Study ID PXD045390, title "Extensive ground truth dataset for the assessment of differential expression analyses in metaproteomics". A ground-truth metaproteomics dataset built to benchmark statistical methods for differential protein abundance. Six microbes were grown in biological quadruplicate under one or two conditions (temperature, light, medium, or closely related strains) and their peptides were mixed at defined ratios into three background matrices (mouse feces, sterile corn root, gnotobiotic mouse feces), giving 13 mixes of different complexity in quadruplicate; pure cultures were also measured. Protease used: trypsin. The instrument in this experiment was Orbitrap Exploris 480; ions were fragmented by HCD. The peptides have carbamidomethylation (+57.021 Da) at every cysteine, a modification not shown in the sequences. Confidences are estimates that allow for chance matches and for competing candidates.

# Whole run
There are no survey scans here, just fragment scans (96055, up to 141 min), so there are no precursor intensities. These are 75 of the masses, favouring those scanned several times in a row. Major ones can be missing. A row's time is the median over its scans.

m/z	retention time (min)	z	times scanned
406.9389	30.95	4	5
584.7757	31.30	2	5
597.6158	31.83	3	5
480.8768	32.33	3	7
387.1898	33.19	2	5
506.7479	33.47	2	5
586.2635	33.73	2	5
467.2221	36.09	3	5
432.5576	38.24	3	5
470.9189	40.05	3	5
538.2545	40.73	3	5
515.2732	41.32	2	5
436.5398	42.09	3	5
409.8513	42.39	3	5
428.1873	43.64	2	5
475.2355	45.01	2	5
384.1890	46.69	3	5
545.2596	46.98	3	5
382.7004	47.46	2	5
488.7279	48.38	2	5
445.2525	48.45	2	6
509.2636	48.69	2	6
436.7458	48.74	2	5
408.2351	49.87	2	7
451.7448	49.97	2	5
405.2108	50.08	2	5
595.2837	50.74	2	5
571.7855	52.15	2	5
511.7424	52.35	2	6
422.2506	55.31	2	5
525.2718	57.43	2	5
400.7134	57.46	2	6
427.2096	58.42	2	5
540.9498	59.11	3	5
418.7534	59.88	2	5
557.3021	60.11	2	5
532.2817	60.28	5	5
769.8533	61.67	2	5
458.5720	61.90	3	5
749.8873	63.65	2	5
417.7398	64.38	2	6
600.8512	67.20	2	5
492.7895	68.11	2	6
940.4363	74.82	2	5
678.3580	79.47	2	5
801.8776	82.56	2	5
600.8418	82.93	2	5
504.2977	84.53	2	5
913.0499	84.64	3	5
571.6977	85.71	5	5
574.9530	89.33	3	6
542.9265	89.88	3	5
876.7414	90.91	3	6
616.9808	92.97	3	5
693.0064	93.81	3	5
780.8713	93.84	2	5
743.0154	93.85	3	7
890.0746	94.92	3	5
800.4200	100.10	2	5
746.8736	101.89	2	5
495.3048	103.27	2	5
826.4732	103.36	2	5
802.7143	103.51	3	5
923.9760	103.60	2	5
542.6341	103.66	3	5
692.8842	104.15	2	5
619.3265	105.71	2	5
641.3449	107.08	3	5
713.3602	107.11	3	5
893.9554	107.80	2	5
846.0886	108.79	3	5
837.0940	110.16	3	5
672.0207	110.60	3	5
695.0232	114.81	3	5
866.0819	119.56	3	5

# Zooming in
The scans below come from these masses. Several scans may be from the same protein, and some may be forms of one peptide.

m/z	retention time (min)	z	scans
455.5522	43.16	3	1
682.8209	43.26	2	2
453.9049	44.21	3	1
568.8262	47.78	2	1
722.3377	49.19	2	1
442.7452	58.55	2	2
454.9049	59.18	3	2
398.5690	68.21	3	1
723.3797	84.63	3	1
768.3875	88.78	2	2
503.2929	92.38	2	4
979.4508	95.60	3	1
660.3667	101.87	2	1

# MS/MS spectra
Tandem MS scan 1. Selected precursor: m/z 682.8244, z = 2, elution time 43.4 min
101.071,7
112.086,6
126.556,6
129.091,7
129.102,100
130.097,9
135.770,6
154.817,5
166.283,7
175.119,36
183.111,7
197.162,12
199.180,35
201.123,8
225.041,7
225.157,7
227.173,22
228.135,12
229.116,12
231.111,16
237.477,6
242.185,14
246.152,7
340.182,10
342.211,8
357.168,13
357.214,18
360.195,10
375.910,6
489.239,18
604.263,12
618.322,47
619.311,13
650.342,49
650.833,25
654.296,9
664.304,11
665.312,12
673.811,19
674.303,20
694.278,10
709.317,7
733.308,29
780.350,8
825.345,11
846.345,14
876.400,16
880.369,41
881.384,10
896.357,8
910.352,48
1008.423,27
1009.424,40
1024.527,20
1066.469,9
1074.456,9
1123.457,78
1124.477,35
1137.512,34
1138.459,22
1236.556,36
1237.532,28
Peptide call: KLDQFEDENAR
Confidence: secure
From: MerR family transcriptional regulator (pRL100138, Q1M811, Rhizobium johnstonii)
Peak labels:
- imm(Q), 101.071
- imm(R-NH3), 112.086
- y1+, 175.119
- b2-NH3+, 225.157
- b2+, 242.185
- y2+, 246.152
- b3-NH3+, 340.182
- b3+, 357.214
- y3+, 360.195
- y4+, 489.239
- y5+, 604.263
- p-H2O++, 673.811
- p-NH3++, 674.303
- y6+, 733.308
- b7+, 876.400
- y7+, 880.369
- y8+, 1008.423
- y9+, 1123.457
- y10+, 1236.556

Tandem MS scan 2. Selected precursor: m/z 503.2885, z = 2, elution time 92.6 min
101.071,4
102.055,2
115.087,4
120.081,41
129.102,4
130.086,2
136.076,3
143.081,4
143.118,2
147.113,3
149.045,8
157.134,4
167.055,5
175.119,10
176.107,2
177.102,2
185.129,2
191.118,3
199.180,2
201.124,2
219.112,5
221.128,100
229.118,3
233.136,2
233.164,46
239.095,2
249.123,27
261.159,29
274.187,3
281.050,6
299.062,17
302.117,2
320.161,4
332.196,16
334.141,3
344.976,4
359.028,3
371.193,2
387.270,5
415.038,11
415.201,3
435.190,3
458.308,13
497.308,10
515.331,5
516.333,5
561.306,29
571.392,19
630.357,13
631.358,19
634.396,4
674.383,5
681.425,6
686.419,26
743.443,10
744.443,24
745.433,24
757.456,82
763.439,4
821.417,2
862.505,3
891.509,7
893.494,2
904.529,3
Peptide call: TFADLALVR
Confidence: secure
From: MerR family transcriptional regulator (pRL100138, Q1M811, Rhizobium johnstonii)
Peak labels:
- imm(F), 120.081
- LA-CO internal, 157.134
- y1+, 175.119
- LA internal, 185.129
- FA-CO internal, 191.118
- DL-CO internal, 201.124
- FA internal, 219.112
- a2+, 221.128
- DL internal, 229.118
- b2+, 249.123
- y2+, 274.187
- b3+, 320.161
- FAD internal, 334.141
- ADLA internal, 371.193
- y3+, 387.270
- b4+, 435.190
- y4+, 458.308
- y5+, 571.392
- y6+, 686.419
- y7+, 757.456
- y8+, 904.529

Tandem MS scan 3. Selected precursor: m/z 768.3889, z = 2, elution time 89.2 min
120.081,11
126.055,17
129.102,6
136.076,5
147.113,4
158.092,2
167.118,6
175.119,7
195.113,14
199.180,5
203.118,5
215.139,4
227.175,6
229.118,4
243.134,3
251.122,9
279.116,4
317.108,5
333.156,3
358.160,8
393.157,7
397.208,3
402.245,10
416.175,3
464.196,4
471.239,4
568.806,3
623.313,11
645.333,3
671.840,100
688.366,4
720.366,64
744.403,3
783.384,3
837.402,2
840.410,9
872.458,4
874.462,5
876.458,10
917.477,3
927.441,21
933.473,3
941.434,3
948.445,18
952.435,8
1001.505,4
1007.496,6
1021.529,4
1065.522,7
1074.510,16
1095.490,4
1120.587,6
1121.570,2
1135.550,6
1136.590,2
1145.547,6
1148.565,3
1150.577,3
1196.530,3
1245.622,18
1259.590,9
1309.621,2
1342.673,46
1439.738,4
Peptide call: ELAAEFSVSPETVR picked at isotope +1
Confidence: uncertain
Runners-up: LILTM(ox)PETMSVER, outside chance
The evidence is split between these peptides.
From: DeoR family transcriptional regulator (pRL120160, Q1M4U7, Rhizobium johnstonii), if the peptide is right
Peak labels (first sequence):
- imm(F), 120.081
- y1-NH3+, 158.092
- y1+, 175.119
- a2+, 215.139
- b2+, 243.134
- y6+, 688.366
- y8+, 874.462
- y9+, 1021.529
- y10+, 1150.577

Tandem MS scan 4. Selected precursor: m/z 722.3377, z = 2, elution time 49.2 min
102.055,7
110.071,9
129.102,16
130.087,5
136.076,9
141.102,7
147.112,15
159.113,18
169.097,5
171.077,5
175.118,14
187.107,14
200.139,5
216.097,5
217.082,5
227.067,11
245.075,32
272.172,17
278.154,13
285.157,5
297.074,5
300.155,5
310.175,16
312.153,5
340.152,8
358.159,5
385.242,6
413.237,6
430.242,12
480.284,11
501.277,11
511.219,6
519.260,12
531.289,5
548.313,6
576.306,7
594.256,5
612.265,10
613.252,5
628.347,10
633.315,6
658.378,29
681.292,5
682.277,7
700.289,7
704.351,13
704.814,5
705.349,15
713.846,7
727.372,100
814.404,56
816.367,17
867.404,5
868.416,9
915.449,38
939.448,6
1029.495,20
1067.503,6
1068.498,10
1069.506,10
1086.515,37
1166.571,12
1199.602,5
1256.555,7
Peptide call: EDLGNTSPEAGTPR
Confidence: secure
From: MerR family transcriptional regulator (pRL100138, Q1M811, Rhizobium johnstonii)
Peak labels:
- a1+, 102.055
- y1+, 175.118
- NT internal, 216.097
- a2+, 217.082
- b2-H2O+, 227.067
- b2+, 245.075
- y2+, 272.172
- LGN internal, 285.157
- b3-H2O+, 340.152
- b3+, 358.159
- y4+, 430.242
- y5+, 501.277
- b5-H2O+, 511.219
- b6-H2O+, 612.265
- b6-NH3+, 613.252
- y7+, 727.372
- y8+, 814.404
- y9+, 915.449
- y10+, 1029.495
- y11-H2O+, 1068.498
- y11-H2O+ isotope, 1069.506
- y11+, 1086.515
- y12+, 1199.602

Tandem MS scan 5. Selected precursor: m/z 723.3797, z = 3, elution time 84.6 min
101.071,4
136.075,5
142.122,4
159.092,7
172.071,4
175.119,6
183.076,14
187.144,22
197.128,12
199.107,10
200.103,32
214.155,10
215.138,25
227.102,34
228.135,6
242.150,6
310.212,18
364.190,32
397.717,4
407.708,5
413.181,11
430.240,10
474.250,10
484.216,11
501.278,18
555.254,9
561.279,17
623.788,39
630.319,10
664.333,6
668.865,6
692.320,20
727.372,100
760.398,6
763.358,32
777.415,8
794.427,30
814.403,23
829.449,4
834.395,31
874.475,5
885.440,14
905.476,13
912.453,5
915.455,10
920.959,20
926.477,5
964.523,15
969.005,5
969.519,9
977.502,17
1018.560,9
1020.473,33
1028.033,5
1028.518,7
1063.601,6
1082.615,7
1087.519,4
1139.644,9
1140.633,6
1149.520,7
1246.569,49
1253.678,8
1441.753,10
Against scan 4, this peptide measures about 724.46 Da heavier. The peaks in common include scan 4's y1+, y4+, y5+, y7+, y8+ and y9+. Moved by the same mass: that scan's b3+ to 1082.615 (b10+ here).
Peptide call: LTIAGIREDLGNTSPEAGTPR
Confidence: secure
From: MerR family transcriptional regulator (pRL100138, Q1M811, Rhizobium johnstonii)
Peak labels:
- GN internal, 172.071
- y1+, 175.119
- a2+, 187.144
- b2-H2O+, 197.128
- TP internal, 199.107
- b2+, 215.138
- PE internal, 227.102
- IAG internal, 242.150
- b3-H2O+, 310.212
- y7++, 364.190
- y8++, 407.708
- y4+, 430.240
- y5+, 501.278
- y6+, 630.319
- b13-H2O++, 668.865
- y7+, 727.372
- y8+, 814.403
- y17++, 885.440
- y18-NH3++, 912.453
- y9+, 915.455
- y18++, 920.959
- y19++, 977.502
- y20++, 1028.033
- b10+, 1082.615
- b11+, 1139.644
- b12+, 1253.678
- b14+, 1441.753
Probably mixed in: AQPEWAAMSPMAR, charge 2, m/z 723.34; its peaks: b2+ 200.103, y4+ 474.250, y5+ 561.279, y6+ 692.320, y7+ 763.358, y8+ 834.395, y9+ 1020.473, y10+ 1149.520, y11+ 1246.569

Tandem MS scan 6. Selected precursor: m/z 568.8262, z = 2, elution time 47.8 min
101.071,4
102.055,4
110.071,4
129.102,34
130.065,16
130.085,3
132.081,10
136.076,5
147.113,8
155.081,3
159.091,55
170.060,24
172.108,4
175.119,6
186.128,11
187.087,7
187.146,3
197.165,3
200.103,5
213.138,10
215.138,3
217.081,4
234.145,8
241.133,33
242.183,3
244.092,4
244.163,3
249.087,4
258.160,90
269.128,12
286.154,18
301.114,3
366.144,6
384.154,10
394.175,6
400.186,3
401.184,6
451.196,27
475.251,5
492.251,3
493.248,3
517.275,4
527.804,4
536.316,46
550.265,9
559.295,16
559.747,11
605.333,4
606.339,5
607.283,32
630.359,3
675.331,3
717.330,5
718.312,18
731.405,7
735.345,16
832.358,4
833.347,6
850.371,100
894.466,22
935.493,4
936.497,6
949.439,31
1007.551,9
Peptide call: KIYTIAEAAR picked at isotope +1
Confidence: probable
From: MerR family transcriptional regulator (pRL100138, Q1M811, Rhizobium johnstonii)
Peak labels:
- imm(E), 102.055
- imm(Y), 136.076
- y1+, 175.119
- b2+, 242.183
- y5+, 517.275
- y6+, 630.359
- y7+, 731.405
- y8+, 894.466
- y9+, 1007.551

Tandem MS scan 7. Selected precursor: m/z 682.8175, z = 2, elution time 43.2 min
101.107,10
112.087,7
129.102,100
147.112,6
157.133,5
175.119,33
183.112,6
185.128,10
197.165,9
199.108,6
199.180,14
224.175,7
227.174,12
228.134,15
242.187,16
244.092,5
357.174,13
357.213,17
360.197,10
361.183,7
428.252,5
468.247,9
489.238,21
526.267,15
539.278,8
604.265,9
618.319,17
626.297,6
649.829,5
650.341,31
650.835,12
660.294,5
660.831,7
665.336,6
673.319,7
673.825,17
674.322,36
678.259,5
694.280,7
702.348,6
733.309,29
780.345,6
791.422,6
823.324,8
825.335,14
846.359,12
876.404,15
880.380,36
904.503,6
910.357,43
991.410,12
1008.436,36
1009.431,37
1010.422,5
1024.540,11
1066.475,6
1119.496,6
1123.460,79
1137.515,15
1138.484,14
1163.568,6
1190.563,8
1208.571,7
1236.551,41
The same precursor as scan 1 and at about the same time. The peaks in common include scan 1's y3+, y4+, y5+, y6+, y7+, y8+, y9+ and y10+.
Peptide call: KLDQFEDENAR
Confidence: probable
From: MerR family transcriptional regulator (pRL100138, Q1M811, Rhizobium johnstonii)
Peak labels:
- a1+, 101.107
- imm(R-NH3), 112.087
- y1+, 175.119
- b2-H2O+, 224.175
- b2+, 242.187
- DQ internal, 244.092
- LDQ internal, 357.174
- b3+, 357.213
- y3+, 360.197
- b4-NH3+, 468.247
- y4+, 489.238
- y5+, 604.265
- p-H2O++, 673.825
- p-NH3++, 674.322
- y6+, 733.309
- b7+, 876.404
- y7+, 880.380
- y8-NH3+, 991.410
- y8+, 1008.436
- y8+ isotope, 1009.431
- b9+, 1119.496
- y9+, 1123.460
- y10+, 1236.551

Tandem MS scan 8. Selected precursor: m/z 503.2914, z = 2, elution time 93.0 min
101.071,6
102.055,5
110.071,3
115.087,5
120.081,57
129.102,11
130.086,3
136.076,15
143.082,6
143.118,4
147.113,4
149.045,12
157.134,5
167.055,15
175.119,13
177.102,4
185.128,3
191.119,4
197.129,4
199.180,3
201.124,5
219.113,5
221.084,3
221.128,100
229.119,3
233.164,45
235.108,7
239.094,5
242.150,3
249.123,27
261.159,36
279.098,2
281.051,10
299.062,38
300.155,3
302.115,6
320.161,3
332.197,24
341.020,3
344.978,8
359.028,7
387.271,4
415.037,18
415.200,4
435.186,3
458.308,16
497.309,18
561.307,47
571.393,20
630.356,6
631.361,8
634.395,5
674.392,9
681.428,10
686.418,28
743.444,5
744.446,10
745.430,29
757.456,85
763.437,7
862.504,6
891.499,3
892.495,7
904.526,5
The same precursor as scan 2 and at about the same time. Shared peaks include that scan's b4+, y1+, y3+, y4+, y5+, y6+, y7+ and y8+.
Peptide call: TFADLALVR
Confidence: secure
From: MerR family transcriptional regulator (pRL100138, Q1M811, Rhizobium johnstonii)
Peak labels:
- imm(F), 120.081
- LA-CO internal, 157.134
- y1+, 175.119
- LA internal, 185.128
- FA-CO internal, 191.119
- DL-CO internal, 201.124
- FA internal, 219.113
- a2+, 221.128
- DL internal, 229.119
- b2+, 249.123
- ADL internal, 300.155
- b3+, 320.161
- y3+, 387.271
- b4+, 435.186
- y4+, 458.308
- y5+, 571.393
- y6+, 686.418
- y7+, 757.456
- y8+, 904.526

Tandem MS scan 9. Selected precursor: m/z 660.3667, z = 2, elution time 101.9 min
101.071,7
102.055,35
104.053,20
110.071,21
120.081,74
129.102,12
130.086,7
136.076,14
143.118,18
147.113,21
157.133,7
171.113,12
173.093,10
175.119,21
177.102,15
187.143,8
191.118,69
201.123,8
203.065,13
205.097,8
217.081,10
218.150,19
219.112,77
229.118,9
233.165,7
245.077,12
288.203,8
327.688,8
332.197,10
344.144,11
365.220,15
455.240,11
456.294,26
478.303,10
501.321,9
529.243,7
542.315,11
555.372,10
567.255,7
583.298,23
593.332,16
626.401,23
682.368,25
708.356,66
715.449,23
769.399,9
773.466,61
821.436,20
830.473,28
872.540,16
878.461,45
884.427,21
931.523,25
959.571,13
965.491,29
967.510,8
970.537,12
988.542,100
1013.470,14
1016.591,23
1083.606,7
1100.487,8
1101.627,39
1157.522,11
Peptide call: AFLGTDTLNVIR
Confidence: secure
From: DeoR family transcriptional regulator (pRL120160, Q1M4U7, Rhizobium johnstonii)
Peak labels:
- imm(F), 120.081
- y1+, 175.119
- a2+, 191.118
- b2+, 219.112
- y2+, 288.203
- b3+, 332.197
- y10-H2O++, 542.315
- y6+, 715.449
- y7+, 830.473
- y8+, 931.523
- y9-H2O+, 970.537
- y9+, 988.542
- y10+, 1101.627
Probably mixed in: GFIHQVSDESGLDDLFAK, charge 3, m/z 659.99; its peaks: y1+ 147.113, b2+ 205.097, y2+ 218.150, y3+ 365.220, b4+ 455.240, y4+ 478.303, b5+ 583.298, y5+ 593.332, b6+ 682.368, y6+ 708.356, b7+ 769.399, y7+ 821.436, y8+ 878.461, b8+ 884.427, y9+ 965.491, b9+ 1013.470, b11+ 1157.522

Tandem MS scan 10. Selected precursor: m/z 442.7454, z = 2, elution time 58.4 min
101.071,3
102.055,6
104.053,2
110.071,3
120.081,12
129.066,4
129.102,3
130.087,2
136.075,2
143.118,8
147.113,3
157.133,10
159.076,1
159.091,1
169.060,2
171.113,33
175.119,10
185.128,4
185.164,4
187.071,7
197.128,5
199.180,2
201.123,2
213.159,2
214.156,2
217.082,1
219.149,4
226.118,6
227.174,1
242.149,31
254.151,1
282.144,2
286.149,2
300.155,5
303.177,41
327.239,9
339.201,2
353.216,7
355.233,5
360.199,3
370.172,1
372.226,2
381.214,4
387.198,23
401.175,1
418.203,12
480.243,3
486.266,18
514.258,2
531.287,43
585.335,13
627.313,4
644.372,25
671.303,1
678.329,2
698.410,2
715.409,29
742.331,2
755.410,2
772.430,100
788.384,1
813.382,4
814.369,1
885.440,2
Peptide call: EGLVVPDR
Confidence: probable
From: MerR family transcriptional regulator (pRL100138, Q1M811, Rhizobium johnstonii)
Peak labels:
- a1+, 102.055
- a2+, 159.076
- b2-H2O+, 169.060
- y1+, 175.119
- b2+, 187.071
- b3-H2O+, 282.144
- b3+, 300.155
- y3-NH3+, 370.172
- b4-H2O+, 381.214
- y3+, 387.198
- y4+, 486.266
- y5+, 585.335

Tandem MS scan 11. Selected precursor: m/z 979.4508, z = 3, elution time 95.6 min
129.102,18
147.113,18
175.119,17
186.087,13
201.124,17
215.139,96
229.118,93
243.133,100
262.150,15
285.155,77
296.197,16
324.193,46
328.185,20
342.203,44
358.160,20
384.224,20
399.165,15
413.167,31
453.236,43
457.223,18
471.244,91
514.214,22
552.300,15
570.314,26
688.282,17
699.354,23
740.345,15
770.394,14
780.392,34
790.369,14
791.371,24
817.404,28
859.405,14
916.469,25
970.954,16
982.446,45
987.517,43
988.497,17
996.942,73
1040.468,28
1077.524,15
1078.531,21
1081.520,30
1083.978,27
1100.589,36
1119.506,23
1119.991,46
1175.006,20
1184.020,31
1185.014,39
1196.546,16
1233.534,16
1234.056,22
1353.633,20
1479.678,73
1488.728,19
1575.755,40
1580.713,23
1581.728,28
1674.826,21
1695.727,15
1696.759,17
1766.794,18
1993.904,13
Peptide call: EIVEVEASSPEADTPWDVSDASSEMKK
Confidence: secure
From: MerR family transcriptional regulator (pRL100138, Q1M811, Rhizobium johnstonii)
Peak labels:
- y1-H2O+, 129.102
- y1+, 147.113
- VE-CO internal, 201.124
- a2+, 215.139
- VE internal, 229.118
- b2+, 243.133
- b3-H2O+, 324.193
- VEV internal, 328.185
- b3+, 342.203
- EVE internal, 358.160
- PWD internal, 399.165
- PEAD internal, 413.167
- b4-H2O+, 453.236
- b4+, 471.244
- PEADT internal, 514.214
- b5-H2O+, 552.300
- b5+, 570.314
- b6+, 699.354
- y13++, 740.345
- b7+, 770.394
- y7+, 780.392
- y9+, 982.446
- y18++, 996.942
- y19++, 1040.468
- y10+, 1081.520
- y20++, 1083.978
- y21++, 1119.506
- y22-H2O++, 1175.006
- y22++, 1184.020
- y11+, 1196.546
- y23++, 1233.534
- y13+, 1479.678
- y14+, 1580.713
- y14+ isotope, 1581.728
- y16+, 1766.794

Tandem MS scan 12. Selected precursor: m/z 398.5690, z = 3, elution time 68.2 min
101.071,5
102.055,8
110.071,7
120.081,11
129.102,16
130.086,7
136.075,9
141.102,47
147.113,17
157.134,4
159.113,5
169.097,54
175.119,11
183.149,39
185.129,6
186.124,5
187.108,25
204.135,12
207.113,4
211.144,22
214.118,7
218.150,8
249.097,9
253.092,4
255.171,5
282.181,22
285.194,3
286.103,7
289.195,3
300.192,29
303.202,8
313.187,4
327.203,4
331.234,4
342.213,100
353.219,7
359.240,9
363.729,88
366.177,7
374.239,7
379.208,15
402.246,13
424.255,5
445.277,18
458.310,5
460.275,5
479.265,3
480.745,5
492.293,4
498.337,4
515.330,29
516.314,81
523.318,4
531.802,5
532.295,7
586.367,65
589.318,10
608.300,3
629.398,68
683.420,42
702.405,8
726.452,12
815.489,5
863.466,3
Peptide call: LQHILEELAK
Confidence: probable
From: DeoR family transcriptional regulator (pRL120160, Q1M4U7, Rhizobium johnstonii)
Peak labels:
- imm(Q), 101.071
- imm(E), 102.055
- imm(H), 110.071
- y1-H2O+, 129.102
- y1-NH3+, 130.086
- y1+, 147.113
- y2+, 218.150
- y3+, 331.234
- b3+, 379.208
- y4+, 460.275
- b4+, 492.293
- y9-H2O++, 531.802
- y9-NH3++, 532.295
- y5+, 589.318
- y6+, 702.405
- y7+, 815.489
- b7+, 863.466

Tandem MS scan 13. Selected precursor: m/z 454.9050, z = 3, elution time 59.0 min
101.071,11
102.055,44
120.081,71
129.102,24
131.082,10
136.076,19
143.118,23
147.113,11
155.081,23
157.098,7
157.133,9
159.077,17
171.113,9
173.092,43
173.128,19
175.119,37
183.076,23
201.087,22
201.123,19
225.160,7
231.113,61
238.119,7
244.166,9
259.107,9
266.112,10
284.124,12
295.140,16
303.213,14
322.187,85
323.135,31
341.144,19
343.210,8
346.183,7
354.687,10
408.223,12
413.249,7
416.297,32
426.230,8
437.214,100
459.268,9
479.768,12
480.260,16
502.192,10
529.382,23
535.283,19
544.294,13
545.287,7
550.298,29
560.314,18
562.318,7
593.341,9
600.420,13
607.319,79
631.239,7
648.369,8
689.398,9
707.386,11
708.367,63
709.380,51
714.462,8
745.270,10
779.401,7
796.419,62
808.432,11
Peptide call: QFEDENALLKR
Confidence: secure
From: MerR family transcriptional regulator (pRL100138, Q1M811, Rhizobium johnstonii)
Peak labels:
- a1+, 101.071
- imm(E), 102.055
- imm(F), 120.081
- y1+, 175.119
- b2-NH3+, 259.107
- y2+, 303.213
- y7-H2O++, 413.249
- y3+, 416.297
- y8++, 479.768
- b4-H2O+, 502.192
- y4+, 529.382
- y9-H2O++, 535.283
- y9++, 544.294
- y5+, 600.420
- b5-H2O+, 631.239
- y6+, 714.462
Probably mixed in: EATGIDFR, charge 2, m/z 454.73; its peaks: b2+ 201.087, y2+ 322.187, y3+ 437.214, y4+ 550.298, y5+ 607.319, y6+ 708.367, y7+ 779.401

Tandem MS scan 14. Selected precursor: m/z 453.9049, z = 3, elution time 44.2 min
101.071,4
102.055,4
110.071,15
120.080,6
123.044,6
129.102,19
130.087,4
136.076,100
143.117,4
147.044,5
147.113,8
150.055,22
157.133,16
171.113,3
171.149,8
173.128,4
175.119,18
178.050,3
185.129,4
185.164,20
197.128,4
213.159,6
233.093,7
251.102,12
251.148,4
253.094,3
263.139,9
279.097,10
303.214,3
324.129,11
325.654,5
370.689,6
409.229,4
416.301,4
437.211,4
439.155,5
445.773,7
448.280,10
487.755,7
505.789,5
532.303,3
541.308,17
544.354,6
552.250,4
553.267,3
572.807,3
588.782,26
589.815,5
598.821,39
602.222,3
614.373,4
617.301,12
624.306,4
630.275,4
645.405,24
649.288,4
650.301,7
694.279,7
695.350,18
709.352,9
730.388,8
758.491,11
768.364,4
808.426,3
Peptide call: YDADHITQLKR
Confidence: secure
From: MerR family transcriptional regulator (pRL100138, Q1M811, Rhizobium johnstonii)
Peak labels:
- imm(Q), 101.071
- imm(H), 110.071
- imm(Y), 136.076
- y1+, 175.119
- a2+, 251.102
- HI internal, 251.148
- DH internal, 253.094
- b2+, 279.097
- y2+, 303.214
- ADH internal, 324.129
- y3+, 416.301
- ADHI internal, 437.211
- DADH internal, 439.155
- y7++, 448.280
- y8++, 505.789
- y9-H2O++, 532.303
- y9++, 541.308
- y4+, 544.354
- y10-H2O++, 589.815
- y10++, 598.821
- b5+, 602.222
- y5+, 645.405
- y6+, 758.491

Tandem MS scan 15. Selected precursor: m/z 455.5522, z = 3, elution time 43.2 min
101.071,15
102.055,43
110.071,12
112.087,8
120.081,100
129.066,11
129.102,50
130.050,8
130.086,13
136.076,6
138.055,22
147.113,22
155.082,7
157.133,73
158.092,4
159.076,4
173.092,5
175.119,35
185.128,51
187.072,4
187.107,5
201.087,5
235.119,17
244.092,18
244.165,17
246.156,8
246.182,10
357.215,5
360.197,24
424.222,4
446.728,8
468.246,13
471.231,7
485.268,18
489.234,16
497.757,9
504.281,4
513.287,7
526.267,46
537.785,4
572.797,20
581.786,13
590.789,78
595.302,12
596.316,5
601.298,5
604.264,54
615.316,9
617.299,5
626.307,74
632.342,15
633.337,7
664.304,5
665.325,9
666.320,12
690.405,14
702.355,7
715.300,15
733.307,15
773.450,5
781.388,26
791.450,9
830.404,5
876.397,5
Same neutral mass as scan 1, in a different charge state and at about the same time. Recurring here: that scan's b3+, b7+, y1+, y2+, y3+, y4+, y5+ and y6+.
Peptide call: KLDQFEDENAR
Confidence: secure
From: MerR family transcriptional regulator (pRL100138, Q1M811, Rhizobium johnstonii)
Peak labels:
- imm(Q), 101.071
- imm(E), 102.055
- imm(R-NH3), 112.087
- imm(F), 120.081
- y1-NH3+, 158.092
- y1+, 175.119
- y2+, 246.156
- b3+, 357.215
- y3+, 360.197
- b4-NH3+, 468.246
- y4-H2O+, 471.231
- b4+, 485.268
- y4+, 489.234
- y5+, 604.264
- b5-NH3+, 615.316
- b5+, 632.342
- y6-H2O+, 715.300
- y6+, 733.307
- b7+, 876.397

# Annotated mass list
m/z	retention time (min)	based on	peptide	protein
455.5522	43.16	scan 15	KLDQFEDENAR	MerR family transcriptional regulator (Q1M811)
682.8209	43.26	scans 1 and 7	KLDQFEDENAR	MerR family transcriptional regulator (Q1M811)
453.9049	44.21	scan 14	YDADHITQLKR	MerR family transcriptional regulator (Q1M811)
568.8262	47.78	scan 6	KIYTIAEAAR picked at isotope +1	MerR family transcriptional regulator (Q1M811)
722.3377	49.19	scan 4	EDLGNTSPEAGTPR	MerR family transcriptional regulator (Q1M811)
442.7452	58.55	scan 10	EGLVVPDR	MerR family transcriptional regulator (Q1M811)
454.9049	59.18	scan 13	QFEDENALLKR	MerR family transcriptional regulator (Q1M811)
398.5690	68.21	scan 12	LQHILEELAK	DeoR family transcriptional regulator (Q1M4U7)
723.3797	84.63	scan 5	LTIAGIREDLGNTSPEAGTPR	MerR family transcriptional regulator (Q1M811)
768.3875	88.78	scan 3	ELAAEFSVSPETVR picked at isotope +1 (only a guess)	DeoR family transcriptional regulator (Q1M4U7), if the peptide is right
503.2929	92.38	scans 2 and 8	TFADLALVR	MerR family transcriptional regulator (Q1M811)
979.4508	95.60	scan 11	EIVEVEASSPEADTPWDVSDASSEMKK	MerR family transcriptional regulator (Q1M811)
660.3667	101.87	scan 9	AFLGTDTLNVIR	DeoR family transcriptional regulator (Q1M4U7)

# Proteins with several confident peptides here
- Scans 1, 2, 4, 5, 6, 7, 8, 10, 11, 13, 14 and 15: 9 peptides of MerR family transcriptional regulator (pRL100138, Q1M811, Rhizobium johnstonii). These scans cover residues 33-42, 57-64, 72-82, 92-112, 123-133, 147-173 and 176-195 of its 206 residues.
- Scans 9 and 12: 2 peptides of DeoR family transcriptional regulator (pRL120160, Q1M4U7, Rhizobium johnstonii). These scans cover residues 9-18 and 152-163 of its 254 residues. Scan 3 may belong here too.